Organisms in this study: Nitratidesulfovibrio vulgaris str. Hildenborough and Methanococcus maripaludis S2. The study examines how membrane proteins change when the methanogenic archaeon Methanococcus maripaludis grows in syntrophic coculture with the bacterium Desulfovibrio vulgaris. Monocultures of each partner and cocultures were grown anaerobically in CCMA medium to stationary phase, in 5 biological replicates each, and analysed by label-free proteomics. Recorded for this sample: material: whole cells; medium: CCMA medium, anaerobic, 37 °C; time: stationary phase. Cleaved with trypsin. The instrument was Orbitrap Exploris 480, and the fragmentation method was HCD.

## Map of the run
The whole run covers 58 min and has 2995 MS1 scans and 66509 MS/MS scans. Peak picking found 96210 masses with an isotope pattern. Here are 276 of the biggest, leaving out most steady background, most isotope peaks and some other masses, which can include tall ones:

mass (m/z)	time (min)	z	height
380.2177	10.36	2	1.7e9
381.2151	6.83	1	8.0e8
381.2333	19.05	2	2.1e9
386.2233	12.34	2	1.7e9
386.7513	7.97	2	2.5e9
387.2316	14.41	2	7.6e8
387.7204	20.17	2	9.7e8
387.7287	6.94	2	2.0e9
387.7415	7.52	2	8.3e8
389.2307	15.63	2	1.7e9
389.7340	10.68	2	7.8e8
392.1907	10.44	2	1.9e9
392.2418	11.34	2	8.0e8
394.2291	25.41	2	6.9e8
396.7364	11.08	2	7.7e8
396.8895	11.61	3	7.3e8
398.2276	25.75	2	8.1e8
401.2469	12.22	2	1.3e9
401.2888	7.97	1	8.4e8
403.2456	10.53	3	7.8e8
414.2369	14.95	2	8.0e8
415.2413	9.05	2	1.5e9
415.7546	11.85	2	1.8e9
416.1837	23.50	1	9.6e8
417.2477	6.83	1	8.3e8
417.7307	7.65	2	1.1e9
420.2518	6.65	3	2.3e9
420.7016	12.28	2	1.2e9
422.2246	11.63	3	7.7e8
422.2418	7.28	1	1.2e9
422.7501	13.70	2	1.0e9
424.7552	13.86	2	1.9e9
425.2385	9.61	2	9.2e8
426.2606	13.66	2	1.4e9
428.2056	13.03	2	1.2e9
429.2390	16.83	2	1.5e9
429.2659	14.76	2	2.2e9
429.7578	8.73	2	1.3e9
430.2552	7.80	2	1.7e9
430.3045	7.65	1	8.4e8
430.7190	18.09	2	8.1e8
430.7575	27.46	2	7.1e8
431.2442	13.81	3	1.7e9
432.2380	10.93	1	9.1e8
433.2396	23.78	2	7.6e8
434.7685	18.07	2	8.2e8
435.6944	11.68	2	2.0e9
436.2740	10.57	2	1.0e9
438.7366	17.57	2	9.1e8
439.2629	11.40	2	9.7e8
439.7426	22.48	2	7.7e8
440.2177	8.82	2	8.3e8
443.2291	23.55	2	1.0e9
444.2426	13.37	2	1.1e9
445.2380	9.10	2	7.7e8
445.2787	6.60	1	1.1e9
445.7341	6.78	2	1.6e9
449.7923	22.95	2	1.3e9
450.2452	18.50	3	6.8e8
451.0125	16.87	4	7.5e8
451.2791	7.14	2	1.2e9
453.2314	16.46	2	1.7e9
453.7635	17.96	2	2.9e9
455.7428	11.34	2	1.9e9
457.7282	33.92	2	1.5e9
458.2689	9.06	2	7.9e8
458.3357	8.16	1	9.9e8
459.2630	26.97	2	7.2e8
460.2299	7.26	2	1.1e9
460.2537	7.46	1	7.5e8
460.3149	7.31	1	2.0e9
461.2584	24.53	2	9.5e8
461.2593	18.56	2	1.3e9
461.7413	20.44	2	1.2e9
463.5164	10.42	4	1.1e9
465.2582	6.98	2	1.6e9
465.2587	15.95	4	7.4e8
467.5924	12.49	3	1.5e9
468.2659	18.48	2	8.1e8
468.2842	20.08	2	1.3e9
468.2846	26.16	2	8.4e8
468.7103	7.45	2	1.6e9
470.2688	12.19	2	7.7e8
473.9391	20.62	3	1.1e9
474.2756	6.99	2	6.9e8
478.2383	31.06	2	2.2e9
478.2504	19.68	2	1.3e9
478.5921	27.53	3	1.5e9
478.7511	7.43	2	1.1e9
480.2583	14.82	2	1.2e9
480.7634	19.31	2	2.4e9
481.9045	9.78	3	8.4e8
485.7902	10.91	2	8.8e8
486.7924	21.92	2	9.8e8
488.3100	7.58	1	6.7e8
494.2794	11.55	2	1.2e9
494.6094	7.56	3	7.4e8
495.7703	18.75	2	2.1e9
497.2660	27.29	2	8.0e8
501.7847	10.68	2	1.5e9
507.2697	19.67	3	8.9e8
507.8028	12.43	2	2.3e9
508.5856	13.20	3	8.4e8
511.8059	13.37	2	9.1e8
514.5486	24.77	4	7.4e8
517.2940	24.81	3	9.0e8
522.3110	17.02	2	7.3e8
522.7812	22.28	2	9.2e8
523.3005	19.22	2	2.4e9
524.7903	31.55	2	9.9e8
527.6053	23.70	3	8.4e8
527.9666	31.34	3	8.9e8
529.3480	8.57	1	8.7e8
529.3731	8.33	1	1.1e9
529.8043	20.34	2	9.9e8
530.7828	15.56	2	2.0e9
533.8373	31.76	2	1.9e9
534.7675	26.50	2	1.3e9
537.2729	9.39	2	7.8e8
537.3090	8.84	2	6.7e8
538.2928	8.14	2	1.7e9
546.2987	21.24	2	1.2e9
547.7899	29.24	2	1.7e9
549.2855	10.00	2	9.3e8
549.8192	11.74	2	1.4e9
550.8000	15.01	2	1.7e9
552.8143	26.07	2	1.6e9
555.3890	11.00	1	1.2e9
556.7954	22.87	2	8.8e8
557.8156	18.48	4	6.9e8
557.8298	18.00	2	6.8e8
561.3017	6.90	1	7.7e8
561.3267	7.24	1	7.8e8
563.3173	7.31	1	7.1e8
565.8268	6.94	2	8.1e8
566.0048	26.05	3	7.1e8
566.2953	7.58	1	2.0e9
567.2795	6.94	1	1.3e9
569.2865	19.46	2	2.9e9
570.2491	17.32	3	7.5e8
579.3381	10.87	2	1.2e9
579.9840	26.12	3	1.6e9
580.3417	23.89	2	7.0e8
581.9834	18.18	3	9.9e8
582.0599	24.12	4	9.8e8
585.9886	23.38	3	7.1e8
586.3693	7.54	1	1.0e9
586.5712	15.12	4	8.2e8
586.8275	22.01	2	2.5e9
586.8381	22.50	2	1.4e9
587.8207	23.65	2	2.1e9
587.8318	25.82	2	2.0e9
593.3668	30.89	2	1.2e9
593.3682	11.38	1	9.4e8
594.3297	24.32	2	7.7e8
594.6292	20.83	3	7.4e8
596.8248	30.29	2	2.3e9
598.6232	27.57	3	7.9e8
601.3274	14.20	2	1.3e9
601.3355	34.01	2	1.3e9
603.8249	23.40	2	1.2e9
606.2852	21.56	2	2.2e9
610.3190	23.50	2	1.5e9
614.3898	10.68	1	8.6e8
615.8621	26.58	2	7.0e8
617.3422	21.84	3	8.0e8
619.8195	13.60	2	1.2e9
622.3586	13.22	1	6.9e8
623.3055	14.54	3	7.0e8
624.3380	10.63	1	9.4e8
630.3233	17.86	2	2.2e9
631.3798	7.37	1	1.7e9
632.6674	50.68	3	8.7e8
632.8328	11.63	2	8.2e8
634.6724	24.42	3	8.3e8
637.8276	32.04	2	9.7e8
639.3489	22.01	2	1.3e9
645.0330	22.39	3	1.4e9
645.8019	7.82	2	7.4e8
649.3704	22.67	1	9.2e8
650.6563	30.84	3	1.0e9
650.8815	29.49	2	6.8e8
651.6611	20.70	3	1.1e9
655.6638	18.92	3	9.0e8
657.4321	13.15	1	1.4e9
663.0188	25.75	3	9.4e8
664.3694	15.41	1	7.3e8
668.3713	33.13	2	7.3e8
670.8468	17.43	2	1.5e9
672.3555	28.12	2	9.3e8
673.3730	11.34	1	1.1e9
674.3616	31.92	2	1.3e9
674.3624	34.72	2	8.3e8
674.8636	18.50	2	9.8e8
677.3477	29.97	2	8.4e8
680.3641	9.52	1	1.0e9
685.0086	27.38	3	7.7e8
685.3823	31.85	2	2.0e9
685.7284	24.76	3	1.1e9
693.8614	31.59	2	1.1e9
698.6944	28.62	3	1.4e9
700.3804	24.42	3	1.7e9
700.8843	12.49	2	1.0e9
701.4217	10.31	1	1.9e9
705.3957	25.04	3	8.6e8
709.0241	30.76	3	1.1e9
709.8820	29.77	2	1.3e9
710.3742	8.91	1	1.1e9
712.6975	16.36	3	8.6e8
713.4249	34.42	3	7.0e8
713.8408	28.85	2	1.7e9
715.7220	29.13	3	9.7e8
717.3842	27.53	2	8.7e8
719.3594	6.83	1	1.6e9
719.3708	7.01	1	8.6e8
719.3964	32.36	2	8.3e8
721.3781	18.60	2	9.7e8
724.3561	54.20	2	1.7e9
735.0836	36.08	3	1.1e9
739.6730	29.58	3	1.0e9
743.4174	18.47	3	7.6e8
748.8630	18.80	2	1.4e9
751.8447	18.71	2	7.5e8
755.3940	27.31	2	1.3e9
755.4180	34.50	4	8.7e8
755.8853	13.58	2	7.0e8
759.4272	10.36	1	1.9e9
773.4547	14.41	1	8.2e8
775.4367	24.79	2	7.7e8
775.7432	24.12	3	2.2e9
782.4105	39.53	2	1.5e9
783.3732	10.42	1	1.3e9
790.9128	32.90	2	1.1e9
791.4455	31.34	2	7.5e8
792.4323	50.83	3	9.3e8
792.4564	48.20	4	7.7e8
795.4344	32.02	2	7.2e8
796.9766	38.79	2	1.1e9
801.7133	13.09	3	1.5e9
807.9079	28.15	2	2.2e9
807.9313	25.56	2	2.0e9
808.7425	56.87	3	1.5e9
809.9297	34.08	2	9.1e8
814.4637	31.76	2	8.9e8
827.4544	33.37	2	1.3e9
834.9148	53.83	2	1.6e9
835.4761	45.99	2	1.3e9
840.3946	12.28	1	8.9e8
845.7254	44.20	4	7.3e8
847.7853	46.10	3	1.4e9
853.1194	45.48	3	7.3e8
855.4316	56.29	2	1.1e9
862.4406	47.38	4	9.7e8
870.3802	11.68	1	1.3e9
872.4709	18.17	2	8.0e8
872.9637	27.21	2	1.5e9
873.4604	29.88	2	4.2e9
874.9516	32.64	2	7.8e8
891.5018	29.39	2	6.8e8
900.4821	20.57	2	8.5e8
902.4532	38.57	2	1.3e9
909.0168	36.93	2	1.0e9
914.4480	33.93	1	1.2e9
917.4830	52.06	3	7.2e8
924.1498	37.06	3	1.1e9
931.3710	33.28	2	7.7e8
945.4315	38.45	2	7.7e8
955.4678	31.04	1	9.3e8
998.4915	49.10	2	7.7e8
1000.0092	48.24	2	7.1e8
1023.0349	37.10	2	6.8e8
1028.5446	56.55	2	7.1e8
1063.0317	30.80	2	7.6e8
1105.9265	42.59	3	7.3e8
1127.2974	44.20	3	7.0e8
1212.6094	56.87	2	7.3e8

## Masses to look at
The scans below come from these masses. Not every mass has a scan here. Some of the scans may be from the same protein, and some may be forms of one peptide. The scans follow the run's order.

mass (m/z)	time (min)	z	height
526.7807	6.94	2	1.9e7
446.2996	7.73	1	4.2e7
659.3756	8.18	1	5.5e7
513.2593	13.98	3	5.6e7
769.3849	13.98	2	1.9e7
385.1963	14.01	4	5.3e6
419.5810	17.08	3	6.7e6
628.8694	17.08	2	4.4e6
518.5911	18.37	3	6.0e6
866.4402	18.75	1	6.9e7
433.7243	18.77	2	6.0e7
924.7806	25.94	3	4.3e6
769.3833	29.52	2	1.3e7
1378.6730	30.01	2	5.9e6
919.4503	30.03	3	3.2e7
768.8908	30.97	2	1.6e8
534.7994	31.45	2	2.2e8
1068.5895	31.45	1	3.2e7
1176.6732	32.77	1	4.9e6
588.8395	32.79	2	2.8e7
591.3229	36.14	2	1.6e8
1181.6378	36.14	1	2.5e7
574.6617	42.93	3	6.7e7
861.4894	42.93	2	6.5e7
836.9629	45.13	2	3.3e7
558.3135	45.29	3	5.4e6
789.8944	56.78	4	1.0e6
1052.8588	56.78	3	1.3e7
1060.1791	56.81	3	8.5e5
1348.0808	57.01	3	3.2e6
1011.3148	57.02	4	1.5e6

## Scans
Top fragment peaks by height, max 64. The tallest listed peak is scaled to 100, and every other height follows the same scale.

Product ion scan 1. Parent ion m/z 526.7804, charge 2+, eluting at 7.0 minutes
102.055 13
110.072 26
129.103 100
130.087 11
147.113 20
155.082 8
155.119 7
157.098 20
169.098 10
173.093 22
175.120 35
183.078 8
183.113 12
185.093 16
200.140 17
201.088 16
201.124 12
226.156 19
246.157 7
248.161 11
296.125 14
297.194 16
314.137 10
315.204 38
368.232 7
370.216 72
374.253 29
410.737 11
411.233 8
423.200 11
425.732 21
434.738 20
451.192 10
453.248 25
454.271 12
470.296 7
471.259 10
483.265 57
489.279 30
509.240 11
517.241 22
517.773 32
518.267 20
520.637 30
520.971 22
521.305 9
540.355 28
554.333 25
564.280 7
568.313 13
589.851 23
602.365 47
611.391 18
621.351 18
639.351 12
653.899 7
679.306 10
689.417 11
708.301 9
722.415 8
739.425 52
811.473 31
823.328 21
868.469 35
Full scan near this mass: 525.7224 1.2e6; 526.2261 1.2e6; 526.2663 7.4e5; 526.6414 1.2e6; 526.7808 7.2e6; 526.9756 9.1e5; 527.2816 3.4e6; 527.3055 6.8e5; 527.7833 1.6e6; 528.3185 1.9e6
Call: SPEHLDKAR
Probability correct: 99%
Interpreted peaks: 370.22 [y(6)++], 483.27 [y(8)++], 739.43 [y(6)], 602.37 [y(5)], 868.47 [y(7)], 175.12 [y(1)], 517.77 [precursor-H2O++], 489.28 [y(4)], 374.25 [y(3)], 110.07 [imm(H)], 425.73 [y(7)-H2O++], 157.10 [a(2)], 434.74 [y(7)++], 518.27 [precursor-NH3++], 200.14 [internal-KA], 185.09 [b(2)], 296.13 [b(3)-H2O], 102.06 [imm(E)], 423.20 [a(4)], 679.31 [b(6)], 451.19 [b(4)], 314.14 [b(3)], 246.16 [y(2)], 564.28 [b(5)]

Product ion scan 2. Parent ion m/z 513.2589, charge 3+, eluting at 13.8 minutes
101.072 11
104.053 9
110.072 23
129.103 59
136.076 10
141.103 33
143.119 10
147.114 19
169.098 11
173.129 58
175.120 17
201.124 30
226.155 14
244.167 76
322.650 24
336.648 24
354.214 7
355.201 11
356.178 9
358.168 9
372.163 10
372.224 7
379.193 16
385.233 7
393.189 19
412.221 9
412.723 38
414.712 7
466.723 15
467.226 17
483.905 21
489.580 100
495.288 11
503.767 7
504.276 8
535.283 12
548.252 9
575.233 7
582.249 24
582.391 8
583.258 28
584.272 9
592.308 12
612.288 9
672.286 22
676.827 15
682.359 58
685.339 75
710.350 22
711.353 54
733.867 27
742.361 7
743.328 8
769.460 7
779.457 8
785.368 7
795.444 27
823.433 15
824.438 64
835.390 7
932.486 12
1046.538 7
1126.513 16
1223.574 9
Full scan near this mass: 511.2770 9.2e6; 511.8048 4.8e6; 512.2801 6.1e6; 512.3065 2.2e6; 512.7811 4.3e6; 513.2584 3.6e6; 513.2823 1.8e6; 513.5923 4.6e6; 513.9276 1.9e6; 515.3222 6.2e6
Call: APGEHNHLFYQPK
Probability correct: 99%
Interpreted peaks: 489.58 [y(12)+++], 244.17 [y(2)], 685.34 [y(11)++], 129.10 [y(1)-H2O], 682.36 [y(5)], 141.10 [a(2)], 733.87 [y(12)++], 795.44 [y(6)], 110.07 [imm(H)], 672.29 [internal-PGEHNH], 147.11 [y(1)], 676.83 [y(11)-NH3++], 226.16 [y(2)-H2O], 592.31 [y(9)++], 355.20 [y(3)-NH3], 101.07 [imm(Q)], 169.10 [b(2)], 136.08 [imm(Y)], 372.16 [b(7)++], 743.33 [b(7)], 372.22 [y(3)], 1046.54 [y(8)], 354.21 [y(3)-H2O]

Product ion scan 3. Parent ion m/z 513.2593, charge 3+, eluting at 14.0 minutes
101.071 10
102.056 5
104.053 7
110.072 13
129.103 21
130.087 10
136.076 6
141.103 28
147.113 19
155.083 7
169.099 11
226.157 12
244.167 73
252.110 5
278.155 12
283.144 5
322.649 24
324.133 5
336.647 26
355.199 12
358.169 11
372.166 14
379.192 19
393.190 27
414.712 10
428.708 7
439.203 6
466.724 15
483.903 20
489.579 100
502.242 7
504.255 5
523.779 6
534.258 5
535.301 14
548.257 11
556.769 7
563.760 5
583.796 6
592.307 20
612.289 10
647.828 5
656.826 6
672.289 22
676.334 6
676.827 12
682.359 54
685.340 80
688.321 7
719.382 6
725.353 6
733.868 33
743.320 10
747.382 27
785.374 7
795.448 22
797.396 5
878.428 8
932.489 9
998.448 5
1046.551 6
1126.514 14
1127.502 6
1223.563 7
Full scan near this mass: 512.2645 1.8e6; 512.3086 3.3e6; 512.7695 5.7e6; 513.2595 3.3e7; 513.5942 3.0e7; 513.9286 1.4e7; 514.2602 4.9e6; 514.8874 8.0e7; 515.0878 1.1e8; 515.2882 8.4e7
The same precursor as scan 2 and at about the same time. The peaks in common include scan 2's y(2), y(5), y(6), y(8), y(9)++, y(11)++, y(12)++ and y(12)+++.
Call: APGEHNHLFYQPK
Probability correct: 99%
Interpreted peaks: 489.58 [y(12)+++], 685.34 [y(11)++], 244.17 [y(2)], 682.36 [y(5)], 733.87 [y(12)++], 141.10 [a(2)], 672.29 [internal-PGEHNH], 795.45 [y(6)], 129.10 [y(1)-H2O], 592.31 [y(9)++], 147.11 [y(1)], 372.17 [b(7)++], 110.07 [imm(H)], 676.83 [y(11)-NH3++], 226.16 [y(2)-H2O], 355.20 [y(3)-NH3], 169.10 [b(2)], 743.32 [b(7)], 130.09 [y(1)-NH3], 101.07 [imm(Q)], 932.49 [y(7)], 428.71 [b(8)++], 502.24 [b(9)++], 155.08 [internal-PG], 136.08 [imm(Y)], 523.78 [y(8)++], 656.83 [y(10)++], 1046.55 [y(8)], 583.80 [y(9)-NH3++], 676.33 [y(11)-H2O++], 439.20 [internal-FYQ], 725.35 [y(12)-NH3++], 252.11 [internal-HN], 647.83 [y(10)-H2O++], 324.13 [internal-GEH], 102.06 [imm(E)]

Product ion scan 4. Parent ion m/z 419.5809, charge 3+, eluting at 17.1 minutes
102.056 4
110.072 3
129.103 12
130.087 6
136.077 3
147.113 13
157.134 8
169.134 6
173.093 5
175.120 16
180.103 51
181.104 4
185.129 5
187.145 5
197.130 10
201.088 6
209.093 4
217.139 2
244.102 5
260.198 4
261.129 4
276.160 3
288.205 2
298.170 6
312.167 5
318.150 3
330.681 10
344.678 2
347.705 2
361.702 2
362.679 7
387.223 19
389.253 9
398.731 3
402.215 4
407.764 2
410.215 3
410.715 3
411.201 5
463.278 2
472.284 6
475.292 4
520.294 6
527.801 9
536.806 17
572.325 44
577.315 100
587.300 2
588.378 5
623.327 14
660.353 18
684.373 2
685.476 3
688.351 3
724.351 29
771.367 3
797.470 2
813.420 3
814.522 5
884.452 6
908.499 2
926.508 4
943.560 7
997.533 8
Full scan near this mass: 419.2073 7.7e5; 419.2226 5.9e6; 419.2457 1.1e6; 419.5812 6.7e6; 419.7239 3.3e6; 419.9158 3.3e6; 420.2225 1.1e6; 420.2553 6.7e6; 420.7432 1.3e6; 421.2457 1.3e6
Call: IAEEEGRVLLK
Probability correct: 99%
Interpreted peaks: 572.33 [y(10)++], 536.81 [y(9)++], 147.11 [y(1)], 129.10 [y(1)-H2O], 527.80 [y(9)-H2O++], 157.13 [a(2)], 997.53 [b(9)], 943.56 [y(8)], 884.45 [b(8)], 472.28 [y(8)++], 130.09 [y(1)-NH3], 814.52 [y(7)], 185.13 [b(2)], 187.15 [y(3)++], 260.20 [y(2)], 102.06 [imm(E)], 685.48 [y(6)], 463.28 [y(8)-H2O++], 407.76 [y(7)++]
Probable second peptide in the scan: LM[Oxidation]GMTIR, charge 2, m/z 419.22; its peaks: 175.12 [y(1)], 261.13 [b(2)], 288.21 [y(2)], 318.15 [b(3)], 389.25 [y(3)], 520.29 [y(4)], 577.32 [y(5)], 724.35 [y(6)]

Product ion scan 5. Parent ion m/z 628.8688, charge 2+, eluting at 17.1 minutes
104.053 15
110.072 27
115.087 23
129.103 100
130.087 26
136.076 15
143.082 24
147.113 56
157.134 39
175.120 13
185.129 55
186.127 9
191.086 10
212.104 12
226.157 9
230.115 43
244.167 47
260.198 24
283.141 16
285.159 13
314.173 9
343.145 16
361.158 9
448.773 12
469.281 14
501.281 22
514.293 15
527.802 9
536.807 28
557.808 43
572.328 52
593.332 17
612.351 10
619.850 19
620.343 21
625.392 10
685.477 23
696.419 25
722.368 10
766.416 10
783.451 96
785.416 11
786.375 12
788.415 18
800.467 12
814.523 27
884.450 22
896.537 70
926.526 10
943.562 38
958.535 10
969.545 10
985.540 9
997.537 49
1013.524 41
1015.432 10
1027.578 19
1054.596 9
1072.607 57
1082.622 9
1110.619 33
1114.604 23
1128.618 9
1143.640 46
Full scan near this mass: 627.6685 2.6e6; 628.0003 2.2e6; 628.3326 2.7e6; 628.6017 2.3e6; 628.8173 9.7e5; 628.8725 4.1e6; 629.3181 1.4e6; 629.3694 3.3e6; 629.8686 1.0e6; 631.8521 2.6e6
Same neutral mass as scan 4, at another charge and at about the same time. Shared peaks include scan 4's b(9), y(1), y(2), y(6), y(7), y(8), y(9)++ and y(10)++.
Call: IAEEEGRVLLK
Probability correct: 99%
Interpreted peaks: 129.10 [y(1)-H2O], 1072.61 [y(9)], 147.11 [y(1)], 185.13 [b(2)], 572.33 [y(10)++], 997.54 [b(9)], 1143.64 [y(10)], 157.13 [a(2)], 943.56 [y(8)], 1110.62 [b(10)], 536.81 [y(9)++], 814.52 [y(7)], 130.09 [y(1)-NH3], 260.20 [y(2)], 685.48 [y(6)], 884.45 [b(8)], 926.53 [y(8)-NH3], 969.55 [a(9)], 1082.62 [a(10)], 527.80 [y(9)-H2O++], 314.17 [b(3)], 1054.60 [y(9)-H2O]

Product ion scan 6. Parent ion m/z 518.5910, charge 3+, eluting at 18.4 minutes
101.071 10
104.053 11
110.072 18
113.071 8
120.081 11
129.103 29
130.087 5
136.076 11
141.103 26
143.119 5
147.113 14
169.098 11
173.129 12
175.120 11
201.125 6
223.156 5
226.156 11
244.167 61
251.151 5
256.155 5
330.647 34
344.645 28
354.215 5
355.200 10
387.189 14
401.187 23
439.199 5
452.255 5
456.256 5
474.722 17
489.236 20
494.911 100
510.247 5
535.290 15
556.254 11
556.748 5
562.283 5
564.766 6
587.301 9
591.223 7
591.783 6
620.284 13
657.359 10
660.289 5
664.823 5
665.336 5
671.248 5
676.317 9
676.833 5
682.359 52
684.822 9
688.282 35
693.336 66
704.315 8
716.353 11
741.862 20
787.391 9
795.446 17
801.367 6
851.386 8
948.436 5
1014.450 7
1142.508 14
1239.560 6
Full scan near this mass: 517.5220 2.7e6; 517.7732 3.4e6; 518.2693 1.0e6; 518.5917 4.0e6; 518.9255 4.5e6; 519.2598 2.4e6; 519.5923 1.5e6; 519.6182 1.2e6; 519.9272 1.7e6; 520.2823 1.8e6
Call: APGEH[Oxidation]NHLFYQPK
Probability correct: 35%
Other candidates: APGEHNH[Oxidation]LFYQPK 35%
The site of the modification is ambiguous.
Interpreted peaks (first sequence): 494.91 [y(12)+++], 693.34 [y(11)++], 244.17 [y(2)], 682.36 [y(5)], 688.28 [internal-PGEH[Oxidation]NH], 129.10 [y(1)-H2O], 141.10 [a(2)], 741.86 [y(12)++], 110.07 [imm(H)], 795.45 [y(6)], 535.29 [y(4)], 147.11 [y(1)], 226.16 [y(2)-H2O], 120.08 [imm(F)], 136.08 [imm(Y)], 169.10 [b(2)], 355.20 [y(3)-NH3], 101.07 [imm(Q)], 684.82 [y(11)-NH3++], 664.82 [y(10)++], 665.34 [y(5)-NH3], 130.09 [y(1)-NH3], 439.20 [internal-FYQ], 354.22 [y(3)-H2O]

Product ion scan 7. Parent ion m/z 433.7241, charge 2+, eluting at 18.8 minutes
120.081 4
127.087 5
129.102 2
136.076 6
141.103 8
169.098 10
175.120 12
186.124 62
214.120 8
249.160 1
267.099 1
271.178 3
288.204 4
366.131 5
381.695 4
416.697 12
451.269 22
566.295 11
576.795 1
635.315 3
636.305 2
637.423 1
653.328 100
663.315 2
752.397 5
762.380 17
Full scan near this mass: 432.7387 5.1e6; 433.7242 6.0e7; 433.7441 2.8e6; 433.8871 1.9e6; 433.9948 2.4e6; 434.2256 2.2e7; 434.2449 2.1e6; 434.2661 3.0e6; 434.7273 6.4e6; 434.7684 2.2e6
Call: NVSDYIR
Probability correct: 99%
Interpreted peaks: 653.33 [y(5)], 186.12 [a(2)], 451.27 [y(3)], 175.12 [y(1)], 566.30 [y(4)], 214.12 [b(2)], 136.08 [imm(Y)], 366.13 [internal-SDY], 752.40 [y(6)], 288.20 [y(2)], 271.18 [y(2)-NH3], 635.32 [y(5)-H2O], 636.31 [y(5)-NH3]

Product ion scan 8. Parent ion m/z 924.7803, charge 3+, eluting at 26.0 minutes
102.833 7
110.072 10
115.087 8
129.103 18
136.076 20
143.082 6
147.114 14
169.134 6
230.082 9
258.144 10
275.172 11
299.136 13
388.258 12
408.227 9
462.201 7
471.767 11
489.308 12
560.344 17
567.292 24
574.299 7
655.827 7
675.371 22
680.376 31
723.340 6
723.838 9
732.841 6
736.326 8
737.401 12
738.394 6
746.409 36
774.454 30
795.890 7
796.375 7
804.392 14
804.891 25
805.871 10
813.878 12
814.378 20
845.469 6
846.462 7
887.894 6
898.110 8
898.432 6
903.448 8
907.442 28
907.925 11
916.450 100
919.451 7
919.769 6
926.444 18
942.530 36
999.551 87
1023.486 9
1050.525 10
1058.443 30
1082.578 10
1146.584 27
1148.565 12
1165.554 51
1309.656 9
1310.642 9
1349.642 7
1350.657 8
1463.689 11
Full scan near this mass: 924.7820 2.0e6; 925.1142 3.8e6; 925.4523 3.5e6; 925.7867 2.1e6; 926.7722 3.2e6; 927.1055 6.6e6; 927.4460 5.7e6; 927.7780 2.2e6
Call: AASSIHIGPSEDPSNYM[Oxidation]GPVADATLQK
Probability correct: 99%
Interpreted peaks: 999.55 [y(10)], 1165.55 [b(12)], 746.41 [y(7)], 942.53 [y(9)], 680.38 [b(7)], 1146.58 [y(11)], 804.89 [y(15)++ isotope], 567.29 [b(6)], 675.37 [y(6)], 136.08 [imm(Y)], 814.38 [b(16)++ isotope], 129.10 [y(1)-H2O], 560.34 [y(5)], 804.39 [y(15)++], 147.11 [y(1)], 299.14 [b(4)-H2O], 489.31 [y(4)], 813.88 [b(16)++], 737.40 [b(8)], 388.26 [y(3)], 275.17 [y(2)], 1463.69 [b(15)], 471.77 [y(9)++], 258.14 [y(2)-NH3], 110.07 [imm(H)], 1050.53 [b(11)], 1309.66 [y(12)], 723.84 [b(15)-NH3++], 1350.66 [b(14) isotope], 903.45 [precursor-CH4SO+++], 115.09 [a(2)], 1349.64 [b(14)], 462.20 [internal-PSNY], 143.08 [b(2)], 723.34 [b(15)-H2O++], 845.47 [y(8)]

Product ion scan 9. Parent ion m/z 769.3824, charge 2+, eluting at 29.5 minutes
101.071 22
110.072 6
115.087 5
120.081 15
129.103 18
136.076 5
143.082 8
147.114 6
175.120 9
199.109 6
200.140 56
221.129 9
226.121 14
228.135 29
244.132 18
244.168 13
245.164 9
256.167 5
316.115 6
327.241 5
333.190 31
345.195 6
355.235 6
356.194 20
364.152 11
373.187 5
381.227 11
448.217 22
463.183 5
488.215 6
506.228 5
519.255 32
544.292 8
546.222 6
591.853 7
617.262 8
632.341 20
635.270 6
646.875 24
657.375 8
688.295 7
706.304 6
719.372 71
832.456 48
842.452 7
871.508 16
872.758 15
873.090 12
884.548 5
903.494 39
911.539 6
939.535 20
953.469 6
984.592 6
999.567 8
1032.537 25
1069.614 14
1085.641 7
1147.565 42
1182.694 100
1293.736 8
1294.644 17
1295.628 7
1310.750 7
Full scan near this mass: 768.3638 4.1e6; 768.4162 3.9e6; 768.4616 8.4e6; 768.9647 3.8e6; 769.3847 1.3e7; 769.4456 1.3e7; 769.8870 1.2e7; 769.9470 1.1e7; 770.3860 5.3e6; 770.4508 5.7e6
Call: AATFDEALSIAN[Deamidated]GTR
Probability correct: 99%
Interpreted peaks: 719.37 [y(7)], 832.46 [y(8)], 1147.57 [y(11)], 903.49 [y(9)], 519.26 [y(5)], 333.19 [y(3)], 1032.54 [y(10)], 448.22 [y(4)], 632.34 [y(6)], 244.13 [b(3)], 1294.64 [y(12)], 120.08 [imm(F)], 226.12 [b(3)-H2O], 364.15 [internal-TFD], 175.12 [y(1)], 617.26 [b(6)-H2O], 143.08 [b(2)], 688.30 [b(7)-H2O], 488.22 [b(5)-H2O], 706.30 [b(7)], 316.12 [internal-DEA], 635.27 [b(6)], 115.09 [a(2)], 373.19 [b(4)-H2O], 506.23 [b(5)], 463.18 [internal-FDEA]

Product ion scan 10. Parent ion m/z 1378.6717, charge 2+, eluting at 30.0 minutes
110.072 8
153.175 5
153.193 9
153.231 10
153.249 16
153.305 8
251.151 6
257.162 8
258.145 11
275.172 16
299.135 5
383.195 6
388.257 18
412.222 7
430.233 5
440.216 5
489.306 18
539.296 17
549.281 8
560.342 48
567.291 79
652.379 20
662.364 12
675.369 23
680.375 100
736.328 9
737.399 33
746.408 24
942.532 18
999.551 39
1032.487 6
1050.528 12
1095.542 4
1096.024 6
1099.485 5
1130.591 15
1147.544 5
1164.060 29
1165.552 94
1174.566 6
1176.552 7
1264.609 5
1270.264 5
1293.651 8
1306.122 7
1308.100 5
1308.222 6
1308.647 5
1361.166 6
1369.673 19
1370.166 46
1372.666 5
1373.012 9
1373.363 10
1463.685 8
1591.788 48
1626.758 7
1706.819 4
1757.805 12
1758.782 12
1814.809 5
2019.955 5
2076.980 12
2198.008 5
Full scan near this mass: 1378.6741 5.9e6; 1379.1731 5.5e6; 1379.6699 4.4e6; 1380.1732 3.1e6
Compared with scan 8, this peptide measures about 15.99 Da lighter. Shared peaks include that scan's y(2), y(3), y(4), y(5), y(6), y(7), y(9) and y(10). Moved by the same mass: scan 8's y(11) to 1130.59, y(12) to 1293.65.
Call: AASSIHIGPSEDPSNYMGPVADATLQK
Probability correct: 99%
Interpreted peaks: 680.38 [b(7)], 1165.55 [b(12)], 567.29 [b(6)], 560.34 [y(5)], 1591.79 [y(15)], 1370.17 [precursor-NH3++], 999.55 [y(10)], 737.40 [b(8)], 1164.06 [y(22)++], 746.41 [y(7)], 675.37 [y(6)], 652.38 [a(7)], 1369.67 [precursor-H2O++], 942.53 [y(9)], 489.31 [y(4)], 388.26 [y(3)], 539.30 [a(6)], 275.17 [y(2)], 1130.59 [y(11)], 662.36 [b(7)-H2O], 1757.81 [b(17)], 2076.98 [y(20)], 1050.53 [b(11)], 258.15 [y(2)-NH3], 1293.65 [y(12)], 110.07 [imm(H)], 257.16 [y(2)-H2O], 549.28 [b(6)-H2O], 1463.69 [b(15)], 1626.76 [b(16)], 412.22 [b(5)-H2O], 1032.49 [b(21)-H2O++], 251.15 [internal-IH], 383.20 [internal-PVAD], 1814.81 [b(18)], 1147.54 [b(12)-H2O], 299.14 [b(4)-H2O], 430.23 [b(5)], 2019.96 [y(19)], 1706.82 [y(16)], 1095.54 [y(21)++]

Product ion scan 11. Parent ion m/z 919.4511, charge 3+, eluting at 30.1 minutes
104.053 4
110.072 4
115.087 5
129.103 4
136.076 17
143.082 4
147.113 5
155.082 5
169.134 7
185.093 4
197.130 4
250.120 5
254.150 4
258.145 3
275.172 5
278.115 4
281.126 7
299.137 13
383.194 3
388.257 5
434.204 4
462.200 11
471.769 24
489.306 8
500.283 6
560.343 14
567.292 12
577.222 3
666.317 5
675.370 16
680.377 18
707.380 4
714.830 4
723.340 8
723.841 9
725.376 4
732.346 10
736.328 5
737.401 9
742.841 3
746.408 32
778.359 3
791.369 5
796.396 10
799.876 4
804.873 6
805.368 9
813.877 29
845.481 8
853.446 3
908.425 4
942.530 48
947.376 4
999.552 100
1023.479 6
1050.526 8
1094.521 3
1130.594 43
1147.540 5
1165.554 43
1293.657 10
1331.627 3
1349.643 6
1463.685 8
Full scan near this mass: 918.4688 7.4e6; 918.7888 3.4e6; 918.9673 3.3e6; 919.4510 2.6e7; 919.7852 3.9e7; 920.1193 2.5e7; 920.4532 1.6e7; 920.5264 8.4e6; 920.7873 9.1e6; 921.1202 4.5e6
The same neutral mass as scan 10, in a different charge state and at about the same time. The peaks in common include that scan's y(4), y(5), y(6), y(7), y(9), y(10), y(11) and y(12).
Call: AASSIHIGPSEDPSNYMGPVADATLQK
Probability correct: 99%
Interpreted peaks: 999.55 [y(10)], 942.53 [y(9)], 1130.59 [y(11)], 1165.55 [b(12)], 746.41 [y(7)], 813.88 [b(16)++], 471.77 [y(9)++], 680.38 [b(7)], 136.08 [imm(Y)], 675.37 [y(6)], 560.34 [y(5)], 299.14 [b(4)-H2O], 567.29 [b(6)], 462.20 [internal-PSNY], 732.35 [b(15)++], 1293.66 [y(12)], 796.40 [y(15)++], 737.40 [b(8)], 723.84 [b(15)-H2O++ isotope], 805.37 [b(16)-NH3++], 1050.53 [b(11)], 489.31 [y(4)], 723.34 [b(15)-H2O++], 845.48 [y(8)], 1463.69 [b(15)], 169.13 [internal-PV-CO], 500.28 [y(10)++], 804.87 [b(16)-H2O++], 1349.64 [b(14)], 388.26 [y(3)], 275.17 [y(2)], 155.08 [internal-GP], 115.09 [a(2)], 666.32 [b(14)-H2O++], 147.11 [y(1)], 1147.54 [b(12)-H2O], 250.12 [internal-NY-CO], 129.10 [y(1)-H2O], 197.13 [internal-PV], 185.09 [internal-PS], 110.07 [imm(H)], 278.12 [internal-NY], 143.08 [b(2)], 104.05 [imm(M)], 254.15 [internal-GPV], 383.19 [internal-PVAD], 258.15 [y(2)-NH3], 1331.63 [b(14)-H2O]

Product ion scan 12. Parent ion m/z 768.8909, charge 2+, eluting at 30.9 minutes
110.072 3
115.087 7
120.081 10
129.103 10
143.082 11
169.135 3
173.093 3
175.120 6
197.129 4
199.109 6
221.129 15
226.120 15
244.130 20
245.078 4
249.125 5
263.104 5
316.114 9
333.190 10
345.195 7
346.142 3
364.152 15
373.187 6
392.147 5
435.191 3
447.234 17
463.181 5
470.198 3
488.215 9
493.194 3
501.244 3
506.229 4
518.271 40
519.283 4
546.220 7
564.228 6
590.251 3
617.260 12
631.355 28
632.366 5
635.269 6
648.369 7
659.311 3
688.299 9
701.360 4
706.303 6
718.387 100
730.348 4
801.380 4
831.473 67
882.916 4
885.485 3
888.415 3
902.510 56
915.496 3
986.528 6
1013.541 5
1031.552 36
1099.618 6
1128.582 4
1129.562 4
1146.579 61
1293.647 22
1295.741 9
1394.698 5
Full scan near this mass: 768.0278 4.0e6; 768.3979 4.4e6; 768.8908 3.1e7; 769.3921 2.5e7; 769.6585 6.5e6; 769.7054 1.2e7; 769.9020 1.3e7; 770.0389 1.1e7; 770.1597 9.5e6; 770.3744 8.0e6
Compared with scan 9, this peptide measures about 0.98 Da lighter. Shared peaks include that scan's b(2), b(3), b(5), b(6), b(7), y(1) and y(3). Moved by the same mass: that scan's y(4) to 447.23, y(5) to 518.27, y(6) to 631.36, y(7) to 718.39, y(8) to 831.47.
Call: AATFDEALSIANGTR
Probability correct: 99%
Interpreted peaks: 718.39 [y(7)], 831.47 [y(8)], 1146.58 [y(11)], 902.51 [y(9)], 518.27 [y(5)], 1031.55 [y(10)], 631.36 [y(6)], 1293.65 [y(12)], 244.13 [b(3)], 447.23 [y(4)], 364.15 [internal-TFD], 221.13 [internal-TF-CO], 226.12 [b(3)-H2O], 617.26 [b(6)-H2O], 143.08 [b(2)], 120.08 [imm(F)], 333.19 [y(3)], 488.22 [b(5)-H2O], 688.30 [b(7)-H2O], 316.11 [internal-DEA], 115.09 [a(2)], 373.19 [b(4)-H2O], 175.12 [y(1)], 706.30 [b(7)], 635.27 [b(6)], 463.18 [internal-FDEA], 249.13 [internal-TF], 392.15 [internal-FDE], 1394.70 [y(13)], 1013.54 [y(10)-H2O], 263.10 [internal-FD], 701.36 [y(7)-NH3], 506.23 [b(5)], 801.38 [b(8)-H2O], 245.08 [internal-DE], 1129.56 [y(11)-NH3], 173.09 [internal-AT], 888.42 [b(9)-H2O], 493.19 [internal-TFDE], 501.24 [y(5)-NH3], 885.49 [y(9)-NH3], 435.19 [internal-ATFD], 346.14 [internal-TFD-H2O]
Probable second peptide in the scan: KIPVLAEAQEVIAR, charge 2, m/z 768.96; its peaks: 915.50 [y(8)], 986.53 [y(9)], 1099.62 [y(10)], 1295.74 [y(12)]

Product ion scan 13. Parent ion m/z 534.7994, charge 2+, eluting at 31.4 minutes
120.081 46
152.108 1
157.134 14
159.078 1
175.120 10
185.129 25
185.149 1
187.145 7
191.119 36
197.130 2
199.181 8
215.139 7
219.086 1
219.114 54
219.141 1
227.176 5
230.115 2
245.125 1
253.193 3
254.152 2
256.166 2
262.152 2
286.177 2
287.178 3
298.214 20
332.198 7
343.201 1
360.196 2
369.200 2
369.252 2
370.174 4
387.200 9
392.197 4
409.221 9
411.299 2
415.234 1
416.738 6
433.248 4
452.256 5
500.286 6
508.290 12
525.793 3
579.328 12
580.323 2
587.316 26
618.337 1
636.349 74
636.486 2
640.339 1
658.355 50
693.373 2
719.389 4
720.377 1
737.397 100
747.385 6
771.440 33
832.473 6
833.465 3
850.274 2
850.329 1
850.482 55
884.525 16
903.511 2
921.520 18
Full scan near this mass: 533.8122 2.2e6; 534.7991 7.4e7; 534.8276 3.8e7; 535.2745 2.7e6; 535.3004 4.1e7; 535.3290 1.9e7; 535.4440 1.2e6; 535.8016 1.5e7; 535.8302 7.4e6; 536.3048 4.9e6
Call: FALTGAVFSR
Probability correct: 99%
Interpreted peaks: 737.40 [y(7)], 636.35 [y(6)], 850.48 [y(8)], 219.11 [b(2)], 120.08 [imm(F)], 191.12 [a(2)], 921.52 [y(9)], 579.33 [y(5)], 508.29 [y(4)], 175.12 [y(1)], 409.22 [y(3)], 187.15 [internal-LT-CO], 215.14 [internal-LT], 332.20 [b(3)], 416.74 [y(8)-H2O++], 832.47 [y(8)-H2O], 452.26 [y(9)-H2O++], 719.39 [y(7)-H2O], 392.20 [y(3)-NH3], 433.25 [b(4)], 525.79 [precursor-H2O++], 230.12 [internal-TGA], 369.20 [y(7)++], 197.13 [internal-LT-H2O], 262.15 [y(2)], 286.18 [internal-ALT], 360.20 [y(7)-H2O++], 903.51 [y(9)-H2O], 415.23 [b(4)-H2O], 720.38 [y(7)-NH3], 245.13 [y(2)-NH3], 343.20 [internal-ALTG], 159.08 [internal-TG], 618.34 [y(6)-H2O]
Probable second peptide in the scan: ALLLASLPDR, charge 2, m/z 534.83; its peaks: 185.13 [b(2)], 298.21 [b(3)], 387.20 [y(3)], 411.30 [b(4)], 500.29 [y(4)], 587.32 [y(5)], 658.36 [y(6)], 771.44 [y(7)], 884.53 [y(8)]

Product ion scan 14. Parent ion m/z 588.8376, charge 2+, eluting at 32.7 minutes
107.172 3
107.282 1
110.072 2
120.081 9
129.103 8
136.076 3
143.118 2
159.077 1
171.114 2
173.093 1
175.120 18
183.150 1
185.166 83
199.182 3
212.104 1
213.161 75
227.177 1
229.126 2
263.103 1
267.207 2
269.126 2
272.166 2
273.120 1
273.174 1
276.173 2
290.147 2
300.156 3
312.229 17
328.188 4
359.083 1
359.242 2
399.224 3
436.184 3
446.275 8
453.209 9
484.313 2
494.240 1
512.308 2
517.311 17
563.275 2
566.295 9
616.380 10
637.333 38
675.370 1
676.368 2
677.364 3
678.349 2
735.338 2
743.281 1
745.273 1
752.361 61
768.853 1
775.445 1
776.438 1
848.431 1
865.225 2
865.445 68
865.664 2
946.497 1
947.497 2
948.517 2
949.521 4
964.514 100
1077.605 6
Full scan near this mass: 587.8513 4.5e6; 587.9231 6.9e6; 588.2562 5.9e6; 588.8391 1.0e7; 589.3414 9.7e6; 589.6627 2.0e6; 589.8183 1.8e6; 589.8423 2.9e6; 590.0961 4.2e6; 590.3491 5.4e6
Call: VIVLDAIYDR
Probability correct: 99%
Interpreted peaks: 964.51 [y(8)], 185.17 [a(2)], 213.16 [b(2)], 865.45 [y(7)], 752.36 [y(6)], 637.33 [y(5)], 175.12 [y(1)], 312.23 [b(3)], 453.21 [y(3)], 566.30 [y(4)], 1077.61 [y(9)], 328.19 [internal-VLD], 136.08 [imm(Y)], 436.18 [y(3)-NH3], 399.22 [internal-VLDA], 300.16 [internal-LDA], 290.15 [y(2)], 735.34 [y(6)-NH3], 273.12 [y(2)-NH3], 946.50 [y(8)-H2O]

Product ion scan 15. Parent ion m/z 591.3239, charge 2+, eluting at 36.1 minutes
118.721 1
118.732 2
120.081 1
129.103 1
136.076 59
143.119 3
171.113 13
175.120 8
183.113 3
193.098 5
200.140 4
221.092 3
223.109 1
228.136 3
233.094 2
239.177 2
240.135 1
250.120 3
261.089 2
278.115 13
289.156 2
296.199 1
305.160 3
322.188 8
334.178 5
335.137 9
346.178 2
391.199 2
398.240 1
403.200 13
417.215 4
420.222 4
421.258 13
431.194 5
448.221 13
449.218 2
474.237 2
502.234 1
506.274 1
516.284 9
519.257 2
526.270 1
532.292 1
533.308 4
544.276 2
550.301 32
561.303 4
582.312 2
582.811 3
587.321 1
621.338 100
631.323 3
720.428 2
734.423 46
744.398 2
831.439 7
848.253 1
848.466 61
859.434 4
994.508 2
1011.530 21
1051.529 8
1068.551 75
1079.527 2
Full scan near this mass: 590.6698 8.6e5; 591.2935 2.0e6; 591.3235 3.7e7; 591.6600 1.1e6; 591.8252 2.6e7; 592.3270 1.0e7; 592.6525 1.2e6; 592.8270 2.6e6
Call: IGYNLAEVFR
Probability correct: 99%
Interpreted peaks: 621.34 [y(5)], 1068.55 [y(9)], 848.47 [y(7)], 136.08 [imm(Y)], 734.42 [y(6)], 550.30 [y(4)], 1011.53 [y(8)], 421.26 [y(3)], 448.22 [b(4)], 171.11 [b(2)], 278.12 [internal-YN], 335.14 [internal-GYN], 175.12 [y(1)], 1051.53 [y(9)-NH3], 322.19 [y(2)], 831.44 [y(7)-NH3], 431.19 [b(4)-NH3], 334.18 [b(3)], 193.10 [internal-GY-CO], 533.31 [a(5)], 200.14 [internal-NL-CO], 561.30 [b(5)], 420.22 [a(4)], 228.14 [internal-NL], 143.12 [a(2)], 305.16 [y(2)-NH3], 221.09 [internal-GY], 582.81 [precursor-NH3++], 250.12 [internal-YN-CO], 391.20 [internal-YNL], 994.51 [y(8)-NH3], 582.31 [precursor-H2O++], 544.28 [b(5)-NH3], 120.08 [imm(F)], 526.27 [y(9)-NH3++], 506.27 [y(8)++], 532.29 [y(4)-H2O]

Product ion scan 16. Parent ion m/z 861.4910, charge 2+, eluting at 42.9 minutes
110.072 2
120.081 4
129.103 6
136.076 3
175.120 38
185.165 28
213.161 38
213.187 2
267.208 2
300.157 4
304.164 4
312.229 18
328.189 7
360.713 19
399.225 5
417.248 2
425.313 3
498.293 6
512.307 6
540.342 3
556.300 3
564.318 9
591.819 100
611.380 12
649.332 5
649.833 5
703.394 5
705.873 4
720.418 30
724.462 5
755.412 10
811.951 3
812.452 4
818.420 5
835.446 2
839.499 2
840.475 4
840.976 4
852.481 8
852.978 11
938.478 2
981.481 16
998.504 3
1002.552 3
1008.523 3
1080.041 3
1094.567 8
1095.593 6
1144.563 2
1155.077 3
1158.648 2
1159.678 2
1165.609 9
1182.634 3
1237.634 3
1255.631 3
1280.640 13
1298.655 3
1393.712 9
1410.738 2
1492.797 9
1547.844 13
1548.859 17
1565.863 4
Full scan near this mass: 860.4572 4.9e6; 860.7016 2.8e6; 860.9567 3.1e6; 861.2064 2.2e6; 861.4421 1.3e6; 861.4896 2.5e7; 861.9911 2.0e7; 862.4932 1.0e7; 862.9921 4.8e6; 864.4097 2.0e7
Relative to scan 14, the neutral mass is about 545.31 Da heavier. Shared peaks include scan 14's b(2), b(3) and y(1). Moved by the same mass: that scan's y(2) to 835.45 (y(6) here), y(3) to 998.50 (y(7) here), y(5) to 1182.63 (y(9) here), y(7) to 1410.74 (y(11) here).
Call: VIVLDAIYDRFIER
Probability correct: 99%
Interpreted peaks: 591.82 [y(9)++], 175.12 [y(1)], 213.16 [b(2)], 720.42 [y(5)], 185.17 [a(2)], 312.23 [b(3)], 1548.86 [b(13) isotope], 981.48 [y(7)-NH3], 1547.84 [b(13)], 1280.64 [y(10)-NH3], 611.38 [b(6)], 852.98 [precursor-NH3++], 755.41 [y(12)++], 1393.71 [y(11)-NH3], 1492.80 [y(12)-NH3], 1165.61 [y(9)-NH3], 564.32 [y(4)], 1094.57 [y(8)-NH3], 852.48 [precursor-H2O++], 328.19 [internal-VLD], 399.23 [internal-VLDA], 703.39 [y(5)-NH3], 818.42 [y(6)-NH3], 649.83 [y(10)++ isotope], 649.33 [y(10)++], 724.46 [b(7)], 304.16 [y(2)], 705.87 [y(11)++], 300.16 [internal-LDA], 812.45 [y(13)++ isotope], 120.08 [imm(F)], 540.34 [b(5)], 136.08 [imm(Y)], 425.31 [b(4)], 556.30 [y(8)++], 998.50 [y(7)], 811.95 [y(13)++], 1002.55 [b(9)], 1182.63 [y(9)], 835.45 [y(6)], 417.25 [y(3)], 1410.74 [y(11)], 1158.65 [b(10)]

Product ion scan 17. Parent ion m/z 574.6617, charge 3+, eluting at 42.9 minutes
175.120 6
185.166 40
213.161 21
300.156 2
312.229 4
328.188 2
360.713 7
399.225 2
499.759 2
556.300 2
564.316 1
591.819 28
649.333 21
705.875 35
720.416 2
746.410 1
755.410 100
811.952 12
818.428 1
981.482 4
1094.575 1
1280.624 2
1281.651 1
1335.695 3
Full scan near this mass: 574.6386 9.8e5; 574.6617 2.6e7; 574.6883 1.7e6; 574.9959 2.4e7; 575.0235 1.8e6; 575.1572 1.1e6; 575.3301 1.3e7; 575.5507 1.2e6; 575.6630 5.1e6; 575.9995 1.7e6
Same neutral mass as scan 16, at another charge and at about the same time. Recurring here: scan 16's y(4), y(5), y(8)++, y(9)++, y(10)++, y(11)++, y(12)++ and y(13)++.
Call: VIVLDAIYDRFIER
Probability correct: 99%
Interpreted peaks: 755.41 [y(12)++], 185.17 [a(2)], 705.88 [y(11)++], 591.82 [y(9)++], 213.16 [b(2)], 649.33 [y(10)++], 811.95 [y(13)++], 360.71 [y(5)++], 175.12 [y(1)], 981.48 [y(7)-NH3], 312.23 [b(3)], 720.42 [y(5)], 399.23 [internal-VLDA], 328.19 [internal-VLD], 556.30 [y(8)++], 300.16 [internal-LDA], 1280.62 [y(10)-NH3], 499.76 [y(7)++], 746.41 [y(12)-H2O++], 1094.58 [y(8)-NH3], 564.32 [y(4)]

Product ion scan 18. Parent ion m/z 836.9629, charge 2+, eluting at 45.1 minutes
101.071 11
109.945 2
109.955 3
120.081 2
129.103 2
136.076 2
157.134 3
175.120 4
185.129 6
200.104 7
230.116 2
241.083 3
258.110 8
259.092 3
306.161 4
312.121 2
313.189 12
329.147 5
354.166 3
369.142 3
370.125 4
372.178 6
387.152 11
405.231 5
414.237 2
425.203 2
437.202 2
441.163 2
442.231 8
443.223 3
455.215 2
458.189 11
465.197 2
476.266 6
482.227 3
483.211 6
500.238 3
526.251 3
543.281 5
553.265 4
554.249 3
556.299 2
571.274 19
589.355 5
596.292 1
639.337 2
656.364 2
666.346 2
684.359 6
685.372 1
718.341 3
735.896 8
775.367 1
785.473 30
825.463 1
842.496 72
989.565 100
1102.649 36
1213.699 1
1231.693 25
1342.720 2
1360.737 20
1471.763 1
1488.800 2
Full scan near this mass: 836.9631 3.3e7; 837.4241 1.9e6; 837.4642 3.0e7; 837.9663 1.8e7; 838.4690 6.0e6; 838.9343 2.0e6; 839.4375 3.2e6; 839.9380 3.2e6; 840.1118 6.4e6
Call: IAQEEIFGPVLAVMR
Probability correct: 99%
Interpreted peaks: 989.57 [y(9)], 842.50 [y(8)], 1102.65 [y(10)], 785.47 [y(7)], 1231.69 [y(11)], 1360.74 [y(12)], 571.27 [b(5)], 313.19 [b(3)], 101.07 [imm(Q)], 458.19 [internal-AQEE], 387.15 [internal-QEE], 442.23 [b(4)], 258.11 [internal-QE], 735.90 [y(13)-H2O++], 200.10 [internal-AQ], 476.27 [y(4)], 684.36 [b(6)], 185.13 [b(2)], 372.18 [internal-EEI], 329.15 [internal-AQE], 589.36 [y(5)], 543.28 [a(5)], 405.23 [y(3)], 306.16 [y(2)], 553.27 [b(5)-H2O], 175.12 [y(1)], 157.13 [a(2)], 500.24 [internal-QEEI], 259.09 [internal-EE], 554.25 [b(5)-NH3], 354.17 [internal-EEI-H2O], 241.08 [internal-EE-H2O], 369.14 [internal-QEE-H2O], 656.36 [a(6)], 120.08 [imm(F)], 1342.72 [y(12)-H2O], 425.20 [b(4)-NH3], 230.12 [internal-QE-CO], 666.35 [b(6)-H2O], 1488.80 [y(13)], 414.24 [a(4)], 1471.76 [y(13)-NH3], 825.46 [y(8)-NH3]

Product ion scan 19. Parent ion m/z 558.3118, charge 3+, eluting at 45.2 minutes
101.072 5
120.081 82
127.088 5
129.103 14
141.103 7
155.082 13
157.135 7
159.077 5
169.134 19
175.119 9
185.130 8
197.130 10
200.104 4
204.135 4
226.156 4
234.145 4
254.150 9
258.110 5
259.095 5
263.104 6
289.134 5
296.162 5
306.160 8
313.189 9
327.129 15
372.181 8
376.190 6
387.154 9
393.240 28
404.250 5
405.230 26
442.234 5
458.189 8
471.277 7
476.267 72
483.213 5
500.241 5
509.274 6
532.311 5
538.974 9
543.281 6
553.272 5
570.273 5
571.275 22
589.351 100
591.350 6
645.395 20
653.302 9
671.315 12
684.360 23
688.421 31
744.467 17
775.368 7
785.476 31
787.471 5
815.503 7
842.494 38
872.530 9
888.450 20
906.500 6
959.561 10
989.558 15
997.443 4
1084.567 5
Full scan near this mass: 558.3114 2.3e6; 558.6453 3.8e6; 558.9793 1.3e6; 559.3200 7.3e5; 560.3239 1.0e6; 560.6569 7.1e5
Same neutral mass as scan 18, in a different charge state and at about the same time. Recurring here: that scan's y(1), y(2), y(3), y(4), y(5), y(7), y(8) and y(9).
Call: IAQEEIFGPVLAVMR
Probability correct: 99%
Interpreted peaks: 589.35 [y(5)], 120.08 [imm(F)], 476.27 [y(4)], 842.49 [y(8)], 785.48 [y(7)], 688.42 [y(6)], 393.24 [y(7)++], 405.23 [y(3)], 684.36 [b(6)], 571.28 [b(5)], 888.45 [b(8)], 169.13 [internal-PV-CO], 989.56 [y(9)], 155.08 [internal-GP], 197.13 [internal-PV], 175.12 [y(1)], 313.19 [b(3)], 254.15 [internal-GPV], 387.15 [internal-QEE], 306.16 [y(2)], 458.19 [internal-AQEE], 185.13 [b(2)], 372.18 [internal-EEI], 157.14 [a(2)], 543.28 [a(5)], 289.13 [y(2)-NH3], 101.07 [imm(Q)], 500.24 [internal-QEEI], 127.09 [internal-GP-CO], 442.23 [b(4)], 258.11 [internal-QE], 259.10 [internal-EE], 1084.57 [b(10)], 296.16 [b(3)-NH3], 200.10 [internal-AQ]

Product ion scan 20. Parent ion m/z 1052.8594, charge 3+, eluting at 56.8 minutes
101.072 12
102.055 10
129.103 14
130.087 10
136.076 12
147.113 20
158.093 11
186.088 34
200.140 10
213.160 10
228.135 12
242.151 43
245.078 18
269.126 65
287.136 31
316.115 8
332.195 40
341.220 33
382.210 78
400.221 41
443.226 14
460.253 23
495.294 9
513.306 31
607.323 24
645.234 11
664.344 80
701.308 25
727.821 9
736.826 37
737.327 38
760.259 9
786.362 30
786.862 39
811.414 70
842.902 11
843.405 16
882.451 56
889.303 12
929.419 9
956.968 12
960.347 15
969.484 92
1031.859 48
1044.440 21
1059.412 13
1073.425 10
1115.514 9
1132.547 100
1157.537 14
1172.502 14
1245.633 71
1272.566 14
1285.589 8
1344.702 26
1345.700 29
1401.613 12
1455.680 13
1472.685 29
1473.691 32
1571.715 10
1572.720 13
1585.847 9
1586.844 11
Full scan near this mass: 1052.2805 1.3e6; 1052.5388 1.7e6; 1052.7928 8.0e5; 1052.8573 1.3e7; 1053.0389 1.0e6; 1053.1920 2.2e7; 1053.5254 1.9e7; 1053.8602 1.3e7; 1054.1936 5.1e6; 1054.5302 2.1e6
Call: NATIIDDDADLDEAVLQVLYSAFGFQGQK
Probability correct: 99%
Interpreted peaks: 1132.55 [y(10)], 969.48 [y(9)], 664.34 [y(6)], 382.21 [b(4)-H2O], 1245.63 [y(11)], 811.41 [y(7)], 269.13 [b(3)-H2O], 882.45 [y(8)], 242.15 [internal-LQ], 400.22 [b(4)], 332.20 [y(3)], 186.09 [b(2)], 341.22 [internal-VLQ], 513.31 [b(5)], 287.14 [b(3)], 1345.70 [y(12) isotope], 1344.70 [y(12)], 607.32 [y(5)], 460.25 [y(4)], 147.11 [y(1)], 245.08 [internal-DE], 1272.57 [b(12)], 443.23 [y(4)-NH3], 129.10 [y(1)-H2O], 1157.54 [b(11)], 1572.72 [b(15) isotope], 136.08 [imm(Y)], 1401.61 [b(13)], 228.14 [internal-QV], 101.07 [imm(Q)], 158.09 [a(2)], 1586.84 [y(14) isotope], 130.09 [y(1)-NH3], 102.06 [imm(E)], 1571.72 [b(15)], 200.14 [internal-QV-CO], 213.16 [internal-VL], 1585.85 [y(14)], 1115.51 [y(10)-NH3], 495.29 [b(5)-H2O], 929.42 [b(9)], 316.12 [internal-DEA]

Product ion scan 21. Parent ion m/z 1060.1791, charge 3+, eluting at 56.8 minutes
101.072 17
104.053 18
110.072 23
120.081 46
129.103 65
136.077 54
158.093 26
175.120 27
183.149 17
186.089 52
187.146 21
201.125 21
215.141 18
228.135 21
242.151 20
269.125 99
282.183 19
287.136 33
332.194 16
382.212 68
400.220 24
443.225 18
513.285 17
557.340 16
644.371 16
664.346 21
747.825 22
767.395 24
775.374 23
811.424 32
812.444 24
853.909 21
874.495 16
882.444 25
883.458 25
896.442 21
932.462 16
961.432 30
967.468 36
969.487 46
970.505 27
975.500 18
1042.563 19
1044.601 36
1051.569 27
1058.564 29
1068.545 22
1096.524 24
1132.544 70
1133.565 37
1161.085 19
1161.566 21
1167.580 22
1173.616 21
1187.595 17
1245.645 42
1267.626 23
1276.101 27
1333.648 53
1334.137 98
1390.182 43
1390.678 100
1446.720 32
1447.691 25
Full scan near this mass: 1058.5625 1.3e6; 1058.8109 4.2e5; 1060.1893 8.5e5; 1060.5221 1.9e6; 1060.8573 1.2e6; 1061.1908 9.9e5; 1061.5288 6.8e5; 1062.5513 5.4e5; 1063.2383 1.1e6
Call: NATIIDDDADLDEAVLQVLYSAFGFQGQK + a sodium ion in place of a proton (+21.982 Da) (site open)
Probability correct: 40%
Interpreted peaks: 1390.68 [y(25)++ isotope], 269.13 [b(3)-H2O], 1132.54 [y(10)], 382.21 [b(4)-H2O], 129.10 [y(1)-H2O], 136.08 [imm(Y)], 1333.65 [y(24)++], 186.09 [b(2)], 969.49 [y(9)], 120.08 [imm(F)], 1390.18 [y(25)++], 1245.65 [y(11)], 287.14 [b(3)], 811.42 [y(7)], 1446.72 [y(26)++], 1276.10 [y(23)++], 158.09 [a(2)], 882.44 [y(8)], 400.22 [b(4)], 664.35 [y(6)], 1161.09 [y(21)++], 443.23 [y(4)-NH3], 101.07 [imm(Q)], 332.19 [y(3)]

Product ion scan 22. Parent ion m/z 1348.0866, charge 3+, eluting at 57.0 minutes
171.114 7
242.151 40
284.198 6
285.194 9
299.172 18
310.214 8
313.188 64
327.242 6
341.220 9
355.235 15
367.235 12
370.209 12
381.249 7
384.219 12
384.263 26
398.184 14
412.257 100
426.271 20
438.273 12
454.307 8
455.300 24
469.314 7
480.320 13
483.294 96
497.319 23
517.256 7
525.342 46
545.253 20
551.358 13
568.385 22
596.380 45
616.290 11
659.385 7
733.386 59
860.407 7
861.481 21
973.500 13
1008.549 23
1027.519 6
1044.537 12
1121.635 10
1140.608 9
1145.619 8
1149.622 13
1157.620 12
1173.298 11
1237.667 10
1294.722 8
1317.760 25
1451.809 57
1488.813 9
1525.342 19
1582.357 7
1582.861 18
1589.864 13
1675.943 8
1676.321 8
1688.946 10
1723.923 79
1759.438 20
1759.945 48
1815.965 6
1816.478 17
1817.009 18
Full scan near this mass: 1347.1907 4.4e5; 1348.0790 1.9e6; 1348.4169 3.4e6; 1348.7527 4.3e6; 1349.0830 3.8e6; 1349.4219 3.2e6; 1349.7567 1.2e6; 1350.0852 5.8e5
Call: GIAAVIAPWNFPFAIAIGMASAAIVTGNPVIFKPSSISSR
Probability correct: 90%
Interpreted peaks: 412.26 [b(5)], 1723.92 [y(33)++], 313.19 [b(4)], 733.39 [y(7)], 1451.81 [y(29)++], 1759.95 [y(34)++ isotope], 525.34 [b(6)], 596.38 [b(7)], 242.15 [b(3)], 384.26 [a(5)], 1317.76 [y(12)], 1008.55 [y(9)], 568.39 [a(7)], 861.48 [y(8)], 1759.44 [y(34)++], 545.25 [internal-PWNF], 1525.34 [y(30)++], 1582.86 [y(31)++ isotope], 1816.48 [y(35)++ isotope], 355.24 [internal-IAAV], 398.18 [internal-PWN], 1589.86 [y(15)], 1237.67 [b(12)], 1121.64 [y(10)], 1688.95 [y(16)], 285.19 [a(4)], 1140.61 [b(11)], 1488.81 [y(14)], 1145.62 [y(23)++], 310.21 [internal-PVI], 1582.36 [y(31)++], 381.25 [internal-VIAP], 171.11 [b(2)], 659.39 [y(12)++], 284.20 [internal-AVI], 1815.97 [y(35)++]

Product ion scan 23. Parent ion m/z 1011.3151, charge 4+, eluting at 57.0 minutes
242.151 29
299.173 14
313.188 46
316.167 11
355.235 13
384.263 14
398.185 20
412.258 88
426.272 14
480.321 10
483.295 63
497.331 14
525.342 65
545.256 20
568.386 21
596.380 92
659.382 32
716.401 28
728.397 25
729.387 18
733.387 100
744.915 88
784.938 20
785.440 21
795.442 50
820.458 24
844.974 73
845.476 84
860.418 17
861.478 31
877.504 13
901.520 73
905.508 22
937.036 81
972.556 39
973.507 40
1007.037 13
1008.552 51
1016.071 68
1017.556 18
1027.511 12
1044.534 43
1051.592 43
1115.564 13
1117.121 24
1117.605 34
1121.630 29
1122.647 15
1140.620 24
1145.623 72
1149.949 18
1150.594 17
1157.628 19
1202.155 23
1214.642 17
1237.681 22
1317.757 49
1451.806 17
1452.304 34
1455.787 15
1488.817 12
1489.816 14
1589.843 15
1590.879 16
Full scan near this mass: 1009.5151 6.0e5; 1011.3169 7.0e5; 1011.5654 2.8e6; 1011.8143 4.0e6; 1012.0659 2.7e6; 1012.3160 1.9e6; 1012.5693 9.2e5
Same neutral mass as scan 22, at another charge and at about the same time. Recurring here: scan 22's y(8), y(9), y(10), y(12), y(12)++, y(14), y(23)++ and y(29)++.
Call: GIAAVIAPWNFPFAIAIGMASAAIVTGNPVIFKPSSISSR
Probability correct: 99%
Interpreted peaks: 733.39 [y(7)], 596.38 [b(7)], 744.92 [y(14)++], 412.26 [b(5)], 845.48 [y(16)++ isotope], 937.04 [y(18)++], 901.52 [y(17)++], 844.97 [y(16)++], 1145.62 [y(23)++], 1016.07 [y(20)++], 525.34 [b(6)], 1008.55 [y(9)], 795.44 [y(15)++], 1317.76 [y(12)], 313.19 [b(4)], 1051.59 [y(21)++], 972.56 [y(19)++], 1452.30 [y(29)++ isotope], 659.38 [y(12)++], 861.48 [y(8)], 1121.63 [y(10)], 242.15 [b(3)], 716.40 [y(13)++], 1117.12 [y(22)++], 1140.62 [b(11)], 1202.16 [y(24)++], 1237.68 [b(12)], 568.39 [a(7)], 398.19 [internal-PWN], 545.26 [internal-PWNF], 1451.81 [y(29)++], 1455.79 [b(14)], 384.26 [a(5)], 1489.82 [y(14) isotope], 355.24 [internal-IAAV], 1488.82 [y(14)], 316.17 [internal-PFA]

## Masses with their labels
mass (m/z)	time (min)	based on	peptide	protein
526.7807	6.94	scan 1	SPEHLDKAR	putA
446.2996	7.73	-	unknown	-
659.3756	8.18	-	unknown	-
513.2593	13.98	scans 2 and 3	APGEHNHLFYQPK	putA
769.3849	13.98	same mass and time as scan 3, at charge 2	APGEHNHLFYQPK	putA
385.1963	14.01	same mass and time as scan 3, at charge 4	APGEHNHLFYQPK	putA
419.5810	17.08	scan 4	IAEEEGRVLLK	putA
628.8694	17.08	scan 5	IAEEEGRVLLK	putA
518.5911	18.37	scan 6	APGEH[Oxidation]NHLFYQPK (only a guess)	putA, if the peptide is right
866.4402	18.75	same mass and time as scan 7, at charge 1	NVSDYIR	putA
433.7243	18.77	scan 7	NVSDYIR	putA
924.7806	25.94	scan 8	AASSIHIGPSEDPSNYM[Oxidation]GPVADATLQK	putA
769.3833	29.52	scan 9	AATFDEALSIAN[Deamidated]GTR	putA
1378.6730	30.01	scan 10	AASSIHIGPSEDPSNYMGPVADATLQK	putA
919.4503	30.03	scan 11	AASSIHIGPSEDPSNYMGPVADATLQK	putA
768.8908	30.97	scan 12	AATFDEALSIANGTR	putA
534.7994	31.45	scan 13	FALTGAVFSR	putA
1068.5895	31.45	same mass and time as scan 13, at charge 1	FALTGAVFSR	putA
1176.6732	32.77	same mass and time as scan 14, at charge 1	VIVLDAIYDR	putA
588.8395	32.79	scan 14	VIVLDAIYDR	putA
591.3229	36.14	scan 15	IGYNLAEVFR	putA
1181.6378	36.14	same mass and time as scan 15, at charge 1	IGYNLAEVFR	putA
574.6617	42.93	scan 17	VIVLDAIYDRFIER	putA
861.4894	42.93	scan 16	VIVLDAIYDRFIER	putA
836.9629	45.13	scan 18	IAQEEIFGPVLAVMR	putA
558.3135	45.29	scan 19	IAQEEIFGPVLAVMR	putA
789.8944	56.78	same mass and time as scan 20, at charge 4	NATIIDDDADLDEAVLQVLYSAFGFQGQK	putA
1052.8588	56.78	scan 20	NATIIDDDADLDEAVLQVLYSAFGFQGQK	putA
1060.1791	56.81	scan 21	NATIIDDDADLDEAVLQVLYSAFGFQGQK plus a sodium ion in place of a proton (+21.982 Da), site not determined (only a guess)	putA, if the peptide is right
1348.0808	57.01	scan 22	GIAAVIAPWNFPFAIAIGMASAAIVTGNPVIFKPSSISSR	putA
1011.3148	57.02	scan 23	GIAAVIAPWNFPFAIAIGMASAAIVTGNPVIFKPSSISSR	putA

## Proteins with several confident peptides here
- Scans 1, 2, 3, 4, 5, 7, 8, 9, 10, 11, 12, 13, 14, 15, 16, 17, 18, 19, 20, 22 and 23: 13 peptides of L-glutamate gamma-semialdehyde dehydrogenase (putA, Q725V6, Nitratidesulfovibrio vulgaris). These scans cover residues 635-697, 766-794, 801-814, 818-862 and 887-935 of its 1006 residues. Scans 6 and 21 may belong here too.